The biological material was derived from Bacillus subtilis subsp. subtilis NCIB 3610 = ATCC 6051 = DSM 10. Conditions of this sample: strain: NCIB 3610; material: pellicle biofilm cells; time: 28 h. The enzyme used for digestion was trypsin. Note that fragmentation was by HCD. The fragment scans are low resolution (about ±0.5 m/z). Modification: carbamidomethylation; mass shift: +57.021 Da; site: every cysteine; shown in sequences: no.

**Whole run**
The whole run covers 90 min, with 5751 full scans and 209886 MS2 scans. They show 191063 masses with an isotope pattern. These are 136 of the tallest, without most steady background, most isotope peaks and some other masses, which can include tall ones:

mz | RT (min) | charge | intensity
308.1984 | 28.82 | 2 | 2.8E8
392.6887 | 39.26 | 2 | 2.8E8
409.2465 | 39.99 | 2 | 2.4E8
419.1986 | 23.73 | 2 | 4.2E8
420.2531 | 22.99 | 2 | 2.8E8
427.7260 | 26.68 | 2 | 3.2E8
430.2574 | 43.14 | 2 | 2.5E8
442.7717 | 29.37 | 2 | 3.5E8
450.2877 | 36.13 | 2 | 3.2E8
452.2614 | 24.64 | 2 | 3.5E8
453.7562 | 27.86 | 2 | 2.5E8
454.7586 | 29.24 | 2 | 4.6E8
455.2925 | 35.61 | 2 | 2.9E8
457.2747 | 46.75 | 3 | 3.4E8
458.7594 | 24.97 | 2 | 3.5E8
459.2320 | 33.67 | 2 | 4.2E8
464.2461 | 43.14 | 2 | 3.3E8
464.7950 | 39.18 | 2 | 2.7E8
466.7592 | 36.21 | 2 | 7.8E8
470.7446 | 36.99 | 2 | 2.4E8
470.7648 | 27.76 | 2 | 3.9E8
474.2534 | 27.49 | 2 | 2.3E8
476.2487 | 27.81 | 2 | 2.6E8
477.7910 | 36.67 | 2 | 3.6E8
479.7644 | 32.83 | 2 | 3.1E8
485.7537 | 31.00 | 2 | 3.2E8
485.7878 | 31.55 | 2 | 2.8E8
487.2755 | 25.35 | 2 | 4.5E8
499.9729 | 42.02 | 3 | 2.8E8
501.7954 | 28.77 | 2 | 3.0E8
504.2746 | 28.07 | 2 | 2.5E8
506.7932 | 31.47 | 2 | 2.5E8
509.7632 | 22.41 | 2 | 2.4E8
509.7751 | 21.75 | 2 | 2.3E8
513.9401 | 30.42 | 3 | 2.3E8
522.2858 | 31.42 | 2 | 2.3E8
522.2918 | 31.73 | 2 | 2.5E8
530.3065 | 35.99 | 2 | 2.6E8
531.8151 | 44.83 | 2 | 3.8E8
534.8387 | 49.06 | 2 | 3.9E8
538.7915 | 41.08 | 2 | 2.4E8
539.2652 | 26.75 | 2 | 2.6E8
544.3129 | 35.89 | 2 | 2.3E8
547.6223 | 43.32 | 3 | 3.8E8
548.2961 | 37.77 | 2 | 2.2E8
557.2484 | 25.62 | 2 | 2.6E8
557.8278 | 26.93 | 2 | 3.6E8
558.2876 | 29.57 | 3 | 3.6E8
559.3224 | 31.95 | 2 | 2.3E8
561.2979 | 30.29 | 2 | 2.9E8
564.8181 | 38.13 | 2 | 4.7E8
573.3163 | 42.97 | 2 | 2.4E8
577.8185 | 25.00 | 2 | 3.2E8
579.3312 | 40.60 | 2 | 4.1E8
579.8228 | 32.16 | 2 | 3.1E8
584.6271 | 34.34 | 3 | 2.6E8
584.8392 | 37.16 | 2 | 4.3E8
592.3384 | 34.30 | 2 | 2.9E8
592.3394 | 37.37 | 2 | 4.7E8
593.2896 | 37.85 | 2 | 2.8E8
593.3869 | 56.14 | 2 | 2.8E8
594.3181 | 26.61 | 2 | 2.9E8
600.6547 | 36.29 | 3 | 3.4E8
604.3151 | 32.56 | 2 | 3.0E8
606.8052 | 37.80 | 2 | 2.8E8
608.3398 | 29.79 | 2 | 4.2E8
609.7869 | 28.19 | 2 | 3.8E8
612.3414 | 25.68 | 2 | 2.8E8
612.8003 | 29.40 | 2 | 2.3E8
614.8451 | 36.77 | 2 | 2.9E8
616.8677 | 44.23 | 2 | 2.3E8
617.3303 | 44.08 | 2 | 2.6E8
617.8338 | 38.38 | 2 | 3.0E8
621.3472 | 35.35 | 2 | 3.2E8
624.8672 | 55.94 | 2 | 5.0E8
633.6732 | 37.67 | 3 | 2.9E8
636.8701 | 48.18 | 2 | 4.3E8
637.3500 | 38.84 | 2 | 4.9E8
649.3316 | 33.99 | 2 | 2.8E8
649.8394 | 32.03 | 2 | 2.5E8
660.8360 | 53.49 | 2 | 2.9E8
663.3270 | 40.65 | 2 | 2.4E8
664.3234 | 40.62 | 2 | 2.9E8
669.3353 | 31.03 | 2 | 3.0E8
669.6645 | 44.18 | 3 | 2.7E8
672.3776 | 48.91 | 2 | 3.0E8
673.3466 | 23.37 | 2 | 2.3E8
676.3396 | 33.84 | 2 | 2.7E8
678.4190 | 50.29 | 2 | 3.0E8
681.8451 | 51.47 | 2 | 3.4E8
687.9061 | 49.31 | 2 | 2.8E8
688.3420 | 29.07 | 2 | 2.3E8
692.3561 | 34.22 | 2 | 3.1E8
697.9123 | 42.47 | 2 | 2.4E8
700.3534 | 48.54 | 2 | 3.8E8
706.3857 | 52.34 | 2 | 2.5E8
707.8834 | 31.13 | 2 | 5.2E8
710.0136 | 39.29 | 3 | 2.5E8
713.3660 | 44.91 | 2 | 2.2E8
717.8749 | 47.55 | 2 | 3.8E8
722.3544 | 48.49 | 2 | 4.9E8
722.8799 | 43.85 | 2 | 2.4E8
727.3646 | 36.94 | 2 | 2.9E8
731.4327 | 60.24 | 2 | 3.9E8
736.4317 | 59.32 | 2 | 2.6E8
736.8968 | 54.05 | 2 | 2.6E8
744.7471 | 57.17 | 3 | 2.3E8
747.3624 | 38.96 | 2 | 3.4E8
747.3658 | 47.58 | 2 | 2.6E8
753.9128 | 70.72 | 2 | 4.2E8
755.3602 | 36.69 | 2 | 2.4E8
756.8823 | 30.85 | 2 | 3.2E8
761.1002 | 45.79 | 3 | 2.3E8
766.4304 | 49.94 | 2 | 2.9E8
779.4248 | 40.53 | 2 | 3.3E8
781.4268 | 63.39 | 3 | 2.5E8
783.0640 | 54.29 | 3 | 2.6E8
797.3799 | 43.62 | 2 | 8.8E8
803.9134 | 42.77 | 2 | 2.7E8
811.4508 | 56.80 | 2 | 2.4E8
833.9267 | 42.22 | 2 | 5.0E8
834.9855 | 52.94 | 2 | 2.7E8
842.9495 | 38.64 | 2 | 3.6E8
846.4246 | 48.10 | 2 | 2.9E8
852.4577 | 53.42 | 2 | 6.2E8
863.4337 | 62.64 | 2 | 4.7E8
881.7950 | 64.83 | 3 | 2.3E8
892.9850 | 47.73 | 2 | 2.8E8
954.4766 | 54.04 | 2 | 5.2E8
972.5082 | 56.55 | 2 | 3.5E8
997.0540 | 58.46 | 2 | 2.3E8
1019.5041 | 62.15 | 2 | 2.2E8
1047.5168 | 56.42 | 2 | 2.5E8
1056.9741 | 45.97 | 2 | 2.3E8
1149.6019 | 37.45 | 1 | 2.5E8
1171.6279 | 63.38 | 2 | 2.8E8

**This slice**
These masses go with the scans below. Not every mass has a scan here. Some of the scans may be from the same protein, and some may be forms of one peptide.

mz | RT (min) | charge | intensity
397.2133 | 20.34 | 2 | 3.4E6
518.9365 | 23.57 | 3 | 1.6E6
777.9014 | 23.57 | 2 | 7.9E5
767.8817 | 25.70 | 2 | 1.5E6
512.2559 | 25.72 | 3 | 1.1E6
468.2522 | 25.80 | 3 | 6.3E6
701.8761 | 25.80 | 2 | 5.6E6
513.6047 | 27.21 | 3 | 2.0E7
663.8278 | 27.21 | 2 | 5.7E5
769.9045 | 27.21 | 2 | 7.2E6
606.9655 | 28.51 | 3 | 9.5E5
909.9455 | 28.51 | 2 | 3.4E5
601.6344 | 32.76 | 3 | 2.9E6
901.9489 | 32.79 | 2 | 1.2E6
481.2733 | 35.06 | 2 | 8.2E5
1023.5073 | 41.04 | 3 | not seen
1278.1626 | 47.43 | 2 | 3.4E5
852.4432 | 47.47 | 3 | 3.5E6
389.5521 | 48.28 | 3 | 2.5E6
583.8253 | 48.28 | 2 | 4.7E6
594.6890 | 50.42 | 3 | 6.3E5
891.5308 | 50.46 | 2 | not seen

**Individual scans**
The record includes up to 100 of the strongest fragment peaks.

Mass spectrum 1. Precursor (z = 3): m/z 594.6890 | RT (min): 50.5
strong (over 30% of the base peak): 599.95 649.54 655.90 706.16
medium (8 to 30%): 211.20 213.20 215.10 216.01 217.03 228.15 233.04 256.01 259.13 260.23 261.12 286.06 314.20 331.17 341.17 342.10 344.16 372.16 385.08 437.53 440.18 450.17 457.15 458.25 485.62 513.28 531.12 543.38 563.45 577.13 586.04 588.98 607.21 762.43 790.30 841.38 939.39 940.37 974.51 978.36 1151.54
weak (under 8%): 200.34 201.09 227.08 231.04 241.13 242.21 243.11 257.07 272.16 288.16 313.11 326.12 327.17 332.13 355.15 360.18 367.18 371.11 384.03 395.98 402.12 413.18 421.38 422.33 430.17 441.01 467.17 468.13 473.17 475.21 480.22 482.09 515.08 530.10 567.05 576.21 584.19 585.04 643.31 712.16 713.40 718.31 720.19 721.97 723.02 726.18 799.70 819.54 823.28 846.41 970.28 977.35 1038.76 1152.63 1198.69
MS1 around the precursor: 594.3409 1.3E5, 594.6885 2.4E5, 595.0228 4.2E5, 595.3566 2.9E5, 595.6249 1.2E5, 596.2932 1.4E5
Interpretation: GSNLLVLDEGIRGVVIK
Est. probability: 99%
Protein: UDP-N-acetylenolpyruvoylglucosamine reductase (murB, P18579)
Fragment assignments: {"y4+": 458.25, "y8++": 421.38, "y10++": 543.38, "y11+": 1198.69, "y11++": 599.95, "y12++": 649.54, "y13++": 706.16, "y15++": 819.54, "b3+": 259.13, "b4+": 372.16, "b3-H2O+": 241.13, "b4-NH3+": 355.15, "a3+": 231.04, "y14++ or b15++": 762.43, "precursor-H2O+++": 588.98}

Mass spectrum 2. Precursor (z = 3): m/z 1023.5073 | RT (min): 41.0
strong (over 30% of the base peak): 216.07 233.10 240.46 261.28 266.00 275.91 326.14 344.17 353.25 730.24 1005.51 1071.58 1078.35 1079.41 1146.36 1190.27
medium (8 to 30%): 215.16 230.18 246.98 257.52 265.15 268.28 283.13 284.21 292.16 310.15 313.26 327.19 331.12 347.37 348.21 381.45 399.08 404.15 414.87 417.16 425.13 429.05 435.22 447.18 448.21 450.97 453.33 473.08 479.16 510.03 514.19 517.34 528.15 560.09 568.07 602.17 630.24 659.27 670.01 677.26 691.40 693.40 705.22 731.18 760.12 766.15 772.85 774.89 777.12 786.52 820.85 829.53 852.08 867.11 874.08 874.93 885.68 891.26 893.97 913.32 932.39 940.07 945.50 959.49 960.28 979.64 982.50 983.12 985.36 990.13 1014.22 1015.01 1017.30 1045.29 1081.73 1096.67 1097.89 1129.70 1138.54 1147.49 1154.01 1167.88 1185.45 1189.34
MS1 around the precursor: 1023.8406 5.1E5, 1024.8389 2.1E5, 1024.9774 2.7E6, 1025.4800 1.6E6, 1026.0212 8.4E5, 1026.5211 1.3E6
Interpretation: NTQPYSSPCAGSIFRNPLPNHAGNLVEK
Est. probability: 99%
Protein: UDP-N-acetylenolpyruvoylglucosamine reductase (murB, P18579)
Fragment assignments: {"y2+": 275.91, "y5+": 602.17, "y6+": 659.27, "y7+": 730.24, "y10+": 1078.35, "b2+": 216.07, "b3+": 344.17, "y21++ or b11-NH3+": 1146.36, "y7+ iso1": 731.18}

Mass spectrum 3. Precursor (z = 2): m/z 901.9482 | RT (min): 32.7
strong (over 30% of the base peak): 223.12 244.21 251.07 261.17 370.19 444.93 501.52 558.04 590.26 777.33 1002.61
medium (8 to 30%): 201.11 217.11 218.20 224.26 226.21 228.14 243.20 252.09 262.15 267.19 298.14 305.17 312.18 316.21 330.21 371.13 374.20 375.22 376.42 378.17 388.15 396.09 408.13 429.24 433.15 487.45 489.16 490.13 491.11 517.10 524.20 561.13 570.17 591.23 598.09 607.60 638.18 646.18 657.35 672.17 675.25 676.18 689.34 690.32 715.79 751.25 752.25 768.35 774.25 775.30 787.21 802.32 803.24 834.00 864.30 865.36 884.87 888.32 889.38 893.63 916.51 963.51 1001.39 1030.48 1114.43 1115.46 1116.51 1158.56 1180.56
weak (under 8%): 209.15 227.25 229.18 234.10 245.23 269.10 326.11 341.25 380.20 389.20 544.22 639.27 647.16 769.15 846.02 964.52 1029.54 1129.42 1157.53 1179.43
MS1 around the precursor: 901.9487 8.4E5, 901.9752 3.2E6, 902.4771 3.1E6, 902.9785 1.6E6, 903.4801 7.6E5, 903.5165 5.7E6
Interpretation: ISEMHGNFIVNAGGASAK
Est. probability: 90%
Protein: UDP-N-acetylenolpyruvoylglucosamine reductase (murB, P18579)
Fragment assignments: {"y3+": 305.17, "y4+": 376.42, "y5+": 433.15, "y7+": 561.13, "y8+": 675.25, "y9+": 774.25, "b2+": 201.11, "b3+": 330.21, "b5+": 598.09, "b8+": 916.51, "b9+": 1029.54, "y7-NH3+": 544.22, "b3-H2O+": 312.18, "b7-H2O+": 751.25, "a8+": 888.32, "y8-H2O+ or b12++": 657.35}

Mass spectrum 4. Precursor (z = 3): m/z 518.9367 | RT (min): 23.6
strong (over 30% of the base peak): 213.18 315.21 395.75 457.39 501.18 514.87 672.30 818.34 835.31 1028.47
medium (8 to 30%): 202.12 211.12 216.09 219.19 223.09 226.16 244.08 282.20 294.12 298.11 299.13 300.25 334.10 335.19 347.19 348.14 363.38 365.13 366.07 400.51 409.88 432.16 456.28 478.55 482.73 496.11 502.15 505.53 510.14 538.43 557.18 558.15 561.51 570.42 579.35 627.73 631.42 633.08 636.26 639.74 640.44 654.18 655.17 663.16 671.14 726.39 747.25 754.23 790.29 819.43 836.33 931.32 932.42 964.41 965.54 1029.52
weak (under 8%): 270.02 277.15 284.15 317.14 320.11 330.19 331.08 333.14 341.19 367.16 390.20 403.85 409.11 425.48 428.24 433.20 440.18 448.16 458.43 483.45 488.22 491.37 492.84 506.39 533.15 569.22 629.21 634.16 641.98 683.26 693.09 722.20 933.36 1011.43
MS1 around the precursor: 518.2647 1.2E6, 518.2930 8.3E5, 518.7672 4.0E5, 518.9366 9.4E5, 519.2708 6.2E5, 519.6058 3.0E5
Interpretation: VLANEPLANHTTM(ox)K
Est. probability: 99%
Protein: UDP-N-acetylenolpyruvoylglucosamine reductase (murB, P18579)
Fragment assignments: {"y2+": 294.12, "y4+": 496.11, "y5+": 633.08, "y5++": 317.14, "y6+": 747.25, "y7+": 818.34, "y7++": 409.88, "y8+": 931.32, "y9+": 1028.47, "y9++": 514.87, "y10++": 579.35, "y11++": 636.26, "y12++": 672.30, "b2+": 213.18, "b3+": 284.15, "b12++": 631.42, "y8-H2O++": 457.39, "b5-NH3+": 510.14, "b8-H2O++": 395.75, "y5+ iso1": 634.16, "y7+ iso1": 819.43, "y9+ iso1": 1029.52}

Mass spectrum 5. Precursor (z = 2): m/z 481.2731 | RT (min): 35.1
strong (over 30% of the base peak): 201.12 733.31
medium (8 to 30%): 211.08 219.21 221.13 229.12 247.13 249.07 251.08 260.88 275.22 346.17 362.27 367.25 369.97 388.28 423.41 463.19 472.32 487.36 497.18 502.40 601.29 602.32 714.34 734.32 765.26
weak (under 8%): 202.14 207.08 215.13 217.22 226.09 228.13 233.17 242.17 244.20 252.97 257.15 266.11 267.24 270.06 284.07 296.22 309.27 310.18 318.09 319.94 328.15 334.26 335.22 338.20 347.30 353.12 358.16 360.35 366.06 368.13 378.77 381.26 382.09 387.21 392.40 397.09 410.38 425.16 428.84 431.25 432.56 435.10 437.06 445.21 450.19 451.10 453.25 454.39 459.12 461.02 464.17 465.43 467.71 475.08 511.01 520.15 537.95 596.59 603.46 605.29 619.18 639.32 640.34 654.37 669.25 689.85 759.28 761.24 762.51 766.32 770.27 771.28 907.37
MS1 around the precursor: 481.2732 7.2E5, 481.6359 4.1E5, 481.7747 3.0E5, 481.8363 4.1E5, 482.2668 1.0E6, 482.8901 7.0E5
Interpretation: DIMDVIKK
Est. probability: 99%
Protein: UDP-N-acetylenolpyruvoylglucosamine reductase (murB, P18579)
Fragment assignments: {"y2+": 275.22, "y3+": 388.28, "y4+": 487.36, "y5+": 602.32, "y6+": 733.31, "y6++": 367.25, "b2+": 229.12, "b4+": 475.08, "y2-H2O+": 257.15, "b2-H2O+": 211.08, "a2+": 201.12, "precursor-H2O++": 472.32, "y5+ iso1": 603.46, "y6+ iso1": 734.32}

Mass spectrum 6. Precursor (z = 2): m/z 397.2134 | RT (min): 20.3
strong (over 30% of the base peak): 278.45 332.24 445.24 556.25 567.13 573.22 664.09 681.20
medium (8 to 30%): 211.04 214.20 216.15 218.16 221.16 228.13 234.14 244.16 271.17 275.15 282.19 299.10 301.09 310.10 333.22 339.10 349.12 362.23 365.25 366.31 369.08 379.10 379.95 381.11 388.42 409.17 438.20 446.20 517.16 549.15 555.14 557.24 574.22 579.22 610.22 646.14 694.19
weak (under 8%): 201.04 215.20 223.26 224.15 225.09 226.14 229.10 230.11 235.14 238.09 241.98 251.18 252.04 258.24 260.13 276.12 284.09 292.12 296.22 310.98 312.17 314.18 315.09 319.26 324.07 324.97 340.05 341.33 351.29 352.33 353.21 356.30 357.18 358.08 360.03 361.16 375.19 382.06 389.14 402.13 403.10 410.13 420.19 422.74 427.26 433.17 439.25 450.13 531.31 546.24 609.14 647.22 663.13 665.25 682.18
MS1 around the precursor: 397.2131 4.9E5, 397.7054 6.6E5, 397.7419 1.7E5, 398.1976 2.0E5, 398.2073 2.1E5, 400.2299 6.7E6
Interpretation: GYQIGGAK
Est. probability: 99%
Protein: UDP-N-acetylenolpyruvoylglucosamine reductase (murB, P18579)
Fragment assignments: {"y2+": 218.16, "y3+": 275.15, "y4+": 332.24, "y5+": 445.24, "y6+": 573.22, "b2+": 221.16, "b3+": 349.12, "y6-NH3+": 556.25, "precursor-H2O++": 388.42, "y5+ iso1": 446.20, "y6-NH3+ iso1": 557.24, "y6+ iso1": 574.22}

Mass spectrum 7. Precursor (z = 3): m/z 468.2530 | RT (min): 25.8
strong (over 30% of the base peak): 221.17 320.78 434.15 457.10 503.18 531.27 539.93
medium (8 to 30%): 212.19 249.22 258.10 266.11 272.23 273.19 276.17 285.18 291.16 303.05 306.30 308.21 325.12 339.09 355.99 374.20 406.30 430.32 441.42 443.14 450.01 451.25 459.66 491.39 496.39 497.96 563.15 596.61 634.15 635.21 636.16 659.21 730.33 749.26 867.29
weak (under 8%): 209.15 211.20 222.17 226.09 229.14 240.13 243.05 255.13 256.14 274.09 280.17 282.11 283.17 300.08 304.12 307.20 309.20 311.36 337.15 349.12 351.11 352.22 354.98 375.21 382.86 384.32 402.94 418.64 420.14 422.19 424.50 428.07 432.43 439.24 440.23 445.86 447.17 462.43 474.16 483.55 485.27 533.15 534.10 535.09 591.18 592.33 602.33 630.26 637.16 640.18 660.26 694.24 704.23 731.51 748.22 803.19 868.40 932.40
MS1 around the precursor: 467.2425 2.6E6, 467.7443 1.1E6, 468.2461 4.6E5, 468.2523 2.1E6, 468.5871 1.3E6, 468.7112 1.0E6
Compared with scan 2, this peptide measures about 1665.76 Da lighter. The peaks in common include scan 2's y2+, y5+, y6+ and y7+.
Interpretation: NPLPNHAGNLVEK
Est. probability: 99%
Protein: UDP-N-acetylenolpyruvoylglucosamine reductase (murB, P18579)
Fragment assignments: {"y2+": 276.17, "y5+": 602.33, "y6+": 659.21, "y7+": 730.33, "y8+": 867.29, "y8++": 434.15, "y9++": 491.39, "y10++": 539.93, "y11++": 596.61, "y12+++": 430.32, "b2+": 212.19, "b3+": 325.12, "b4+": 422.19, "y2-H2O+": 258.10, "y6+ iso1": 660.26, "y7+ iso1": 731.51, "y8+ iso1": 868.40}

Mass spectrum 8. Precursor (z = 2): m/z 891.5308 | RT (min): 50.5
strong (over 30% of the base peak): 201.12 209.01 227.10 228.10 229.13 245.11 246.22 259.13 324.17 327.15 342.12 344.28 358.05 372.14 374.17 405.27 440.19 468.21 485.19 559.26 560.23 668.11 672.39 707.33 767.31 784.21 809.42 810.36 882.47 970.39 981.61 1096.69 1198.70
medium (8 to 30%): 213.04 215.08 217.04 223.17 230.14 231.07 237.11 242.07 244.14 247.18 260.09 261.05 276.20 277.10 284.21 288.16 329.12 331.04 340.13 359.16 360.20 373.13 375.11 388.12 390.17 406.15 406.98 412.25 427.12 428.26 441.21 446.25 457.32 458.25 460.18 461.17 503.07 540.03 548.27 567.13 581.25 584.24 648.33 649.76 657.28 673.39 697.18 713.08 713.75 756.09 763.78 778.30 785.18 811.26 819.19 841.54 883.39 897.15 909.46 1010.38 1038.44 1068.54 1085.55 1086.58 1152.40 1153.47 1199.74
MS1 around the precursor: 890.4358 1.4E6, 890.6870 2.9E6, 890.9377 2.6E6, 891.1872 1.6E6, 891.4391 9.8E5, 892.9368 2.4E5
Same neutral mass as scan 1, in a different charge state and at about the same time. Recurring here: that scan's b3+, b4+ and y11+.
Interpretation: GSNLLVLDEGIRGVVIK
Est. probability: 99%
Protein: UDP-N-acetylenolpyruvoylglucosamine reductase (murB, P18579)
Fragment assignments: {"y8+": 841.54, "y9+": 970.39, "y10+": 1085.55, "y11+": 1198.70, "b3+": 259.13, "b4+": 372.14, "b5+": 485.19, "b6+": 584.24, "y4-H2O+": 440.19, "b5-NH3+": 468.21, "b6-NH3+": 567.13, "a3+": 231.07, "a5+": 457.32, "b3-NH3+ or y2-H2O+": 242.07, "precursor-H2O++": 882.47, "y10+ iso1": 1086.58, "y11+ iso1": 1199.74}

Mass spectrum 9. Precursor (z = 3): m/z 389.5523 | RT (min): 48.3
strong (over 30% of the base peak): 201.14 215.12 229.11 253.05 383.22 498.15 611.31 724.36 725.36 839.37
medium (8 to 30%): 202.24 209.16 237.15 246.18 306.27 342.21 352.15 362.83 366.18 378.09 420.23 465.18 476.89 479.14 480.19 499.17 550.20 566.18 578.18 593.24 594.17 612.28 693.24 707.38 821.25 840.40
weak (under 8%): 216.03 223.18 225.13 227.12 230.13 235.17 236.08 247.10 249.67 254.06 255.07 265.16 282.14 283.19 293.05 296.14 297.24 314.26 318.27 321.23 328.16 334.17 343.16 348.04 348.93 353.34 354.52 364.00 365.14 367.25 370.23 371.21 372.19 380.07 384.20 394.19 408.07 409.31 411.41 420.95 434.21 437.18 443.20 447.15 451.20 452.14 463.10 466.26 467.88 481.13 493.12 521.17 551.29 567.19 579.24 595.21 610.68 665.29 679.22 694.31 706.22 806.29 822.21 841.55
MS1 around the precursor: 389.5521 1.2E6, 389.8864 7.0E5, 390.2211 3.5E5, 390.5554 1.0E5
Interpretation: DVLDLIDHVK
Est. probability: 99%
Protein: UDP-N-acetylenolpyruvoylglucosamine reductase (murB, P18579)
Fragment assignments: {"y2+": 246.18, "y3+": 383.22, "y4+": 498.15, "y5+": 611.31, "y5++": 306.27, "y6+": 724.36, "y6++": 362.83, "y7+": 839.37, "y7++": 420.23, "y8++": 476.89, "b2+": 215.12, "b3+": 328.16, "b4+": 443.20, "y2-NH3+": 229.11, "y3-NH3+": 366.18, "y6-NH3+": 707.38, "y3-NH3+ iso1": 367.25, "y3+ iso1": 384.20, "y4+ iso1": 499.17, "y5+ iso1": 612.28, "y6+ iso1": 725.36, "y7+ iso1": 840.40}

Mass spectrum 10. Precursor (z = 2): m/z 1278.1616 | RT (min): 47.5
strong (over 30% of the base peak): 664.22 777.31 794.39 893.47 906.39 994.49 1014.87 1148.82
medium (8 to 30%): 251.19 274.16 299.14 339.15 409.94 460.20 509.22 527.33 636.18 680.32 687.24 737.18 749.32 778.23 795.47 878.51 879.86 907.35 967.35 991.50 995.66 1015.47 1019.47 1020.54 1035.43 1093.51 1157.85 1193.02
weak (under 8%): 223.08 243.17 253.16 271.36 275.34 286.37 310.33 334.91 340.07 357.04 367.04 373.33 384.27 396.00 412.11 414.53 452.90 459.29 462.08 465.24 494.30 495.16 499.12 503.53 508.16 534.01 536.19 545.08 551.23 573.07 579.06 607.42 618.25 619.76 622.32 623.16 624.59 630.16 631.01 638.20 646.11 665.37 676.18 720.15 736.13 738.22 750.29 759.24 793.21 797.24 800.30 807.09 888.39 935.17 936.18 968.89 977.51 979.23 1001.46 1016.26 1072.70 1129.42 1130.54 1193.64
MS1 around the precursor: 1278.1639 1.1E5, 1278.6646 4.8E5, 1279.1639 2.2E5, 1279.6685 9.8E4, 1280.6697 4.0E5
Interpretation: LGAGLDHLELEGEQVTVGGGYSVVR
Est. probability: 99%
Protein: UDP-N-acetylenolpyruvoylglucosamine reductase (murB, P18579)
Fragment assignments: {"y2+": 274.16, "y3+": 373.33, "y4+": 460.20, "y6+": 680.32, "y7+": 737.18, "y8+": 794.39, "y9+": 893.47, "y10+": 994.49, "y11+": 1093.51, "y19++": 1014.87, "y22++": 1157.85, "y23++": 1193.02, "b4+": 299.14, "b5+": 412.11, "b6+": 527.33, "b7+": 664.22, "b8+": 777.31, "b9+": 906.39, "b10+": 1019.47, "y10-NH3+": 977.51, "b6-H2O+": 509.22, "b9-H2O+": 888.39, "b10-H2O+": 1001.46, "a5+": 384.27, "a6+": 499.12, "a7+": 636.18, "a8+": 749.32, "a10+": 991.50, "b7+ iso1": 665.37, "y7+ iso1": 738.22, "b8+ iso1": 778.23, "y8+ iso1": 795.47, "b9+ iso1": 907.35, "y10+ iso1": 995.66, "b10+ iso1": 1020.54}

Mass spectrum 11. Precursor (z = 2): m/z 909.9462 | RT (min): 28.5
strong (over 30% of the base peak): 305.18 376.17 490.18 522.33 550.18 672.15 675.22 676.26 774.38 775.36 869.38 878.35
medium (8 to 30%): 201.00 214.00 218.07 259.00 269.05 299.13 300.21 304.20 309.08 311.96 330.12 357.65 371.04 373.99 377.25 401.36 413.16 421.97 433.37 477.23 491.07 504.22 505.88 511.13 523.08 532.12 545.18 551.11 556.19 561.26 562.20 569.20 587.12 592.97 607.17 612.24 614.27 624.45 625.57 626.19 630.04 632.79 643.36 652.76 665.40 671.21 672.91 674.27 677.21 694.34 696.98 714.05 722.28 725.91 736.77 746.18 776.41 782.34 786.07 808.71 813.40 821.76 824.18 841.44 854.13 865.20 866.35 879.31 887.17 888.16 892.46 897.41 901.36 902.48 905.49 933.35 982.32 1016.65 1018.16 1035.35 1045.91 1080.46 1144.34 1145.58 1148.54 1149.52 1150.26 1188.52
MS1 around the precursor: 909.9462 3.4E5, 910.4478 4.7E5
Relative to scan 3, the neutral mass is about 16.00 Da heavier. The peaks in common include scan 3's b2+, b3+, y3+, y4+, y7+, y8+ and y9+. Shifted by that mass: scan 3's b5+ to 614.27.
Interpretation: ISEM(ox)HGNFIVNAGGASAK
Est. probability: 99%
Protein: UDP-N-acetylenolpyruvoylglucosamine reductase (murB, P18579)
Fragment assignments: {"y2+": 218.07, "y3+": 305.18, "y4+": 376.17, "y6+": 490.18, "y7+": 561.26, "y8+": 675.22, "y9+": 774.38, "y12+": 1148.54, "y14++": 672.15, "b2+": 201.00, "b3+": 330.12, "b4+": 477.23, "b5+": 614.27, "b6+": 671.21, "y13-NH3+": 1188.52, "y4+ iso1": 377.25}

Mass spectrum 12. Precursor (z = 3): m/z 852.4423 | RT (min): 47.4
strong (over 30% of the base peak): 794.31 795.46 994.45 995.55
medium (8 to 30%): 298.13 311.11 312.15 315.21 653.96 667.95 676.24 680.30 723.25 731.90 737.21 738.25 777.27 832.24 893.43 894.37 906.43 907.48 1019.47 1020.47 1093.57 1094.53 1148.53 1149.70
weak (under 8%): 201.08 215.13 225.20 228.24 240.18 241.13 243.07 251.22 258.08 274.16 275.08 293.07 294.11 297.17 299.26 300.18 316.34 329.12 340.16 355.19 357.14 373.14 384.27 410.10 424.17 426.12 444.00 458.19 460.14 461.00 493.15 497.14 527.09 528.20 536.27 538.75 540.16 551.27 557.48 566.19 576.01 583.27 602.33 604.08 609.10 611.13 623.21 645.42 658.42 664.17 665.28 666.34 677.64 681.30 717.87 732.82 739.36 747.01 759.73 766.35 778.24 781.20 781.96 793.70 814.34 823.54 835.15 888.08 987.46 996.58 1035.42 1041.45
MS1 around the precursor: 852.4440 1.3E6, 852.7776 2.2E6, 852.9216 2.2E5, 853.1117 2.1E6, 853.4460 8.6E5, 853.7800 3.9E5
Same neutral mass as scan 10, in a different charge state and at about the same time. Recurring here: that scan's y3+, y4+, y6+, y7+, y8+, y9+, y10+ and y11+.
Interpretation: LGAGLDHLELEGEQVTVGGGYSVVR
Est. probability: 99%
Protein: UDP-N-acetylenolpyruvoylglucosamine reductase (murB, P18579)
Fragment assignments: {"y2+": 274.16, "y3+": 373.14, "y4+": 460.14, "y5+": 623.21, "y6+": 680.30, "y7+": 737.21, "y8+": 794.31, "y9+": 893.43, "y10+": 994.45, "y11+": 1093.57, "y13++": 676.24, "b7+": 664.17, "b9+": 906.43, "b10+": 1019.47, "b11+": 1148.53, "b13++": 667.95, "b14++": 731.90, "b16++": 832.24, "y3-H2O+": 355.19, "b14-NH3++ or b14-H2O++": 723.25, "b8+ or y8-NH3+": 777.27, "y6+ iso1": 681.30, "y8+ iso1": 795.46, "y9+ iso1": 894.37, "b9+ iso1": 907.48, "y10+ iso1": 995.55, "y11+ iso1": 1094.53}

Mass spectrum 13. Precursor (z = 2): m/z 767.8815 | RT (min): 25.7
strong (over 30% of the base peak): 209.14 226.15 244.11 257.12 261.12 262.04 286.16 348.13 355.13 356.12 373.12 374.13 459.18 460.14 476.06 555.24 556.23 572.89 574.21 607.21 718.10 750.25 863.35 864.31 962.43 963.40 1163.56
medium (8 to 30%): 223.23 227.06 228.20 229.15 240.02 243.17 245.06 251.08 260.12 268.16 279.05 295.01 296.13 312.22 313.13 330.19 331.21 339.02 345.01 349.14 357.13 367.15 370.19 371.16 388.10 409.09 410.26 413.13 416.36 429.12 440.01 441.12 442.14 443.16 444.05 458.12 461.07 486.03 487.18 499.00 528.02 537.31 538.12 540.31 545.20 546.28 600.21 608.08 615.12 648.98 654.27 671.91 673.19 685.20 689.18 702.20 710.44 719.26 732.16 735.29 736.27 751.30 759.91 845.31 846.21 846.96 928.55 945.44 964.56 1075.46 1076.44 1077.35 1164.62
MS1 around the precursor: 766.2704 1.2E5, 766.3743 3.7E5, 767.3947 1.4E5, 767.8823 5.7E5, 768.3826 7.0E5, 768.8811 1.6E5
Interpretation: DKESIVQQMQSNK
Est. probability: 99%
Protein: UDP-N-acetylenolpyruvoylglucosamine reductase (murB, P18579)
Fragment assignments: {"y2+": 261.12, "y3+": 348.13, "y4+": 476.06, "y5+": 607.21, "y6+": 735.29, "y7+": 863.35, "y8+": 962.43, "y9+": 1075.46, "y12++": 710.44, "b2+": 244.11, "b3+": 373.12, "y7-H2O+": 845.31, "y8-NH3+": 945.44, "b2-H2O+": 226.15, "b3-H2O+": 355.13, "b4-NH3+": 443.16, "b5-H2O+": 555.24, "b6-H2O+": 654.27, "a5+": 545.20, "y5+ iso1": 608.08, "y6+ iso1": 736.27}

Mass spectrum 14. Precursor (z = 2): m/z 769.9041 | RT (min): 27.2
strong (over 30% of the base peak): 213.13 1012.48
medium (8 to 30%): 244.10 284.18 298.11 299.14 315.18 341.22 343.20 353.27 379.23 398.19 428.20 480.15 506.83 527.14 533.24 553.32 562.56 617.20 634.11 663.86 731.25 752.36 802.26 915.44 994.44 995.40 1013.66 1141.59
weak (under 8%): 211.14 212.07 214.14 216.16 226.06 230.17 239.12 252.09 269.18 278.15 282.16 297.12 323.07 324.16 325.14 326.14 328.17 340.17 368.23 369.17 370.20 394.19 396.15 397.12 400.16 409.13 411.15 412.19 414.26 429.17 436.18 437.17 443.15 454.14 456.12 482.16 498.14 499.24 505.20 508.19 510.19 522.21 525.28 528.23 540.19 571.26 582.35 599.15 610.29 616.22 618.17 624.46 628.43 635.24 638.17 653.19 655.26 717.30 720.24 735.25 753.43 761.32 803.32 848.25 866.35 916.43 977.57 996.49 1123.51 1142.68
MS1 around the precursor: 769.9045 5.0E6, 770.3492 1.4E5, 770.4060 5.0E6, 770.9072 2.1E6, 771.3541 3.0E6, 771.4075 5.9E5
Relative to scan 4, the neutral mass is about 15.99 Da lighter. The peaks in common include that scan's b2+ and b3+. Shifted by that mass: scan 4's y2+ to 278.15, y4+ to 480.15, y5+ to 617.20, y6+ to 731.25, y7+ to 802.26.
Interpretation: VLANEPLANHTTMK
Est. probability: 99%
Protein: UDP-N-acetylenolpyruvoylglucosamine reductase (murB, P18579)
Fragment assignments: {"y2+": 278.15, "y3+": 379.23, "y4+": 480.15, "y5+": 617.20, "y6+": 731.25, "y7+": 802.26, "y8+": 915.44, "y9+": 1012.48, "y9++": 506.83, "y10+": 1141.59, "y12++": 663.86, "b2+": 213.13, "b3+": 284.18, "b4+": 398.19, "b5+": 527.14, "y9-H2O+": 994.44, "y9-NH3+": 995.40, "y10-H2O+": 1123.51, "b5-NH3+": 510.19, "a5+": 499.24, "b5+ iso1": 528.23, "y5+ iso1": 618.17, "y7+ iso1": 803.32, "y8+ iso1": 916.43, "y9-NH3+ iso1": 996.49, "y9+ iso1": 1013.66}

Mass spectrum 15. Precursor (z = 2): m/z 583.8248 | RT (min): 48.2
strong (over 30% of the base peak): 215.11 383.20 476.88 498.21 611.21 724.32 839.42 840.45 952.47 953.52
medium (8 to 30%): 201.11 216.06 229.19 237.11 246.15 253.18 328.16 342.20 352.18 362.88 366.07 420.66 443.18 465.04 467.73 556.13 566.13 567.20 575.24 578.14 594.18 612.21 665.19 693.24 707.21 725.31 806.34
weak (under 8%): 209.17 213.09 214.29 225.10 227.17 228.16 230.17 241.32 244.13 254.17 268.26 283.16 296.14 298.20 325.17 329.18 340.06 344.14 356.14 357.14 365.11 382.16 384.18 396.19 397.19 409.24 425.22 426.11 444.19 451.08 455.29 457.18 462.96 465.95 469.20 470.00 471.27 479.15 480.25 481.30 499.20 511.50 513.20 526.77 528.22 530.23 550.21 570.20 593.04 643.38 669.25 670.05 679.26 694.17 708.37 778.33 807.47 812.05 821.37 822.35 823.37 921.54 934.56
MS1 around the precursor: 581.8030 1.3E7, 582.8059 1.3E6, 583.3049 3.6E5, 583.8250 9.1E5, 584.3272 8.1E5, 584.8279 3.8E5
Same neutral mass as scan 9, in a different charge state and at about the same time. Recurring here: scan 9's y3+, y4+, y5+, y6+, y6++, y7+, y7++ and y8++.
Interpretation: DVLDLIDHVK
Est. probability: 99%
Protein: UDP-N-acetylenolpyruvoylglucosamine reductase (murB, P18579)
Fragment assignments: {"y2+": 246.15, "y3+": 383.20, "y4+": 498.21, "y5+": 611.21, "y6+": 724.32, "y6++": 362.88, "y7+": 839.42, "y7++": 420.66, "y8+": 952.47, "y8++": 476.88, "b2+": 215.11, "b3+": 328.16, "b4+": 443.18, "b5+": 556.13, "b6+": 669.25, "y2-NH3+": 229.19, "y3-NH3+": 366.07, "y4-H2O+": 480.25, "y7-H2O+": 821.37, "y8-H2O+": 934.56, "y8-H2O++": 467.73, "b4-H2O+": 425.22, "y3+ iso1": 384.18, "b4+ iso1": 444.19, "y4-H2O+ iso1": 481.30, "y4+ iso1": 499.20, "y5+ iso1": 612.21, "y6+ iso1": 725.31, "y7+ iso1": 840.45, "y8+ iso1": 953.52}

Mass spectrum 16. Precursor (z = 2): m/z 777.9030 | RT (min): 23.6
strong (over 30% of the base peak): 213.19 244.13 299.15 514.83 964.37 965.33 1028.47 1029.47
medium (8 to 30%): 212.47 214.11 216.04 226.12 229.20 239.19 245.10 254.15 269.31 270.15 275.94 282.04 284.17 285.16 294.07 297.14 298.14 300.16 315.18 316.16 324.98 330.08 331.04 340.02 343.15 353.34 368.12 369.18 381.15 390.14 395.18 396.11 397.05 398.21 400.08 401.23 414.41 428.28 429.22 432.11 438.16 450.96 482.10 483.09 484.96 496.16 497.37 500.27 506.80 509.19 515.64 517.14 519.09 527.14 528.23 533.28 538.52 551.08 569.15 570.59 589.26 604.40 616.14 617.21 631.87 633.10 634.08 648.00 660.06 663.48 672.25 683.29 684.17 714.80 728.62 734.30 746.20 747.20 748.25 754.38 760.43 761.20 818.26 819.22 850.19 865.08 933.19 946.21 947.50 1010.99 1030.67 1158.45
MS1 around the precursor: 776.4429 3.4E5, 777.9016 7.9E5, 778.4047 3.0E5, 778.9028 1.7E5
Same neutral mass as scan 4, at another charge and at about the same time. Shared peaks include that scan's b2+, b3+, y2+, y4+, y7+, y9+ and y9++.
Interpretation: VLANEPLANHTTM(ox)K
Est. probability: 99%
Protein: UDP-N-acetylenolpyruvoylglucosamine reductase (murB, P18579)
Fragment assignments: {"y2+": 294.07, "y3+": 395.18, "y4+": 496.16, "y7+": 818.26, "y9+": 1028.47, "y9++": 514.83, "b2+": 213.19, "b3+": 284.17, "b4+": 398.21, "b4-NH3+": 381.15, "b5-H2O+": 509.19}

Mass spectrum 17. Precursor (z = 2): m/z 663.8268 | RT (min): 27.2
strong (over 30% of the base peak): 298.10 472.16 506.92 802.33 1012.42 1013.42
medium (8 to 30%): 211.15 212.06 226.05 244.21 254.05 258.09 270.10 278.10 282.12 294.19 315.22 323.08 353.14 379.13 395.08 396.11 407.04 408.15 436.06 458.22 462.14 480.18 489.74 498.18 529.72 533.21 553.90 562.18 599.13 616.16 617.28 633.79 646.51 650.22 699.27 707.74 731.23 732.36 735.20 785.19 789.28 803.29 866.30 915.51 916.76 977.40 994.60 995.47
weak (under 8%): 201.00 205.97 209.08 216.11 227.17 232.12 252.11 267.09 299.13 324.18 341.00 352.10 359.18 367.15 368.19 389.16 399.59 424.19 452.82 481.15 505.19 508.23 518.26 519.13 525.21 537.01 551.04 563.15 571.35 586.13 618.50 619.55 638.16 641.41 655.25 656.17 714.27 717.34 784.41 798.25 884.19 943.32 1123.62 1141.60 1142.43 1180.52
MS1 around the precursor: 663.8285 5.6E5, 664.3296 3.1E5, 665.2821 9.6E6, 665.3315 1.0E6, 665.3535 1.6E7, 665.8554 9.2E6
Relative to scan 14, the neutral mass is about 212.15 Da lighter. The two peak together, so the shorter may have broken off the longer in the ion source. Recurring here: scan 14's y4+, y5+, y6+, y7+, y8+, y9+, y9++ and y10+. Moved by the same mass: scan 14's b5+ to 315.22 (b3+ here).
Interpretation: ANEPLANHTTMK
Est. probability: 99%
Protein: UDP-N-acetylenolpyruvoylglucosamine reductase (murB, P18579)
Fragment assignments: {"y2+": 278.10, "y3+": 379.13, "y4+": 480.18, "y5+": 617.28, "y6+": 731.23, "y7+": 802.33, "y8+": 915.51, "y8++": 458.22, "y9+": 1012.42, "y9++": 506.92, "y10+": 1141.60, "y10++": 571.35, "b3+": 315.22, "b5+": 525.21, "b11+": 1180.52, "y6-NH3+": 714.27, "y7-H2O+": 784.41, "y9-NH3+": 995.47, "b3-NH3+": 298.10, "b4-NH3+": 395.08, "b5-NH3+": 508.23, "y4+ iso1": 481.15, "y6+ iso1": 732.36, "y7+ iso1": 803.29, "y9+ iso1": 1013.42}

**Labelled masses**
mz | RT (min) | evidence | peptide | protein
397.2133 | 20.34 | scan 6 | GYQIGGAK | murB
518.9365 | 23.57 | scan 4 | VLANEPLANHTTM(ox)K | murB
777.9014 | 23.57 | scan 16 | VLANEPLANHTTM(ox)K | murB
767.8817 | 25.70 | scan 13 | DKESIVQQMQSNK | murB
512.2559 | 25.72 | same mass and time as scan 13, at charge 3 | DKESIVQQMQSNK | murB
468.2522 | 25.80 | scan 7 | NPLPNHAGNLVEK | murB
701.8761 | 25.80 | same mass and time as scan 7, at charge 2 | NPLPNHAGNLVEK | murB
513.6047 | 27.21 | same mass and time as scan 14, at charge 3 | VLANEPLANHTTMK | murB
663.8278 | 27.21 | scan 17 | ANEPLANHTTMK | murB
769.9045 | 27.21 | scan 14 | VLANEPLANHTTMK | murB
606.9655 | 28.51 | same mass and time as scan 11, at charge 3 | ISEM(ox)HGNFIVNAGGASAK | murB
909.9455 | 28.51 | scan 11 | ISEM(ox)HGNFIVNAGGASAK | murB
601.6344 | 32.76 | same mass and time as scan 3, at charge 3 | ISEMHGNFIVNAGGASAK | murB
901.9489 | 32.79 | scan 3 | ISEMHGNFIVNAGGASAK | murB
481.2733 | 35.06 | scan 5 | DIMDVIKK | murB
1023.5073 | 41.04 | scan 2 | NTQPYSSPCAGSIFRNPLPNHAGNLVEK | murB
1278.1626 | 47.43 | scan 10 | LGAGLDHLELEGEQVTVGGGYSVVR | murB
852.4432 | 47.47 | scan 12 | LGAGLDHLELEGEQVTVGGGYSVVR | murB
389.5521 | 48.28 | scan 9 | DVLDLIDHVK | murB
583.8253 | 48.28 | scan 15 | DVLDLIDHVK | murB
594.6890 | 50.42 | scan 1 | GSNLLVLDEGIRGVVIK | murB
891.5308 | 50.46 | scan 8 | GSNLLVLDEGIRGVVIK | murB

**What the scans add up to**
- Scans 1, 2, 3, 4, 5, 6, 7, 8, 9, 10, 11, 12, 13, 14, 15, 16 and 17: 11 peptides of UDP-N-acetylenolpyruvoylglucosamine reductase (murB, P18579). These scans cover residues 16-29, 48-55, 66-107, 197-209, 214-241 and 246-281 of its 303 residues.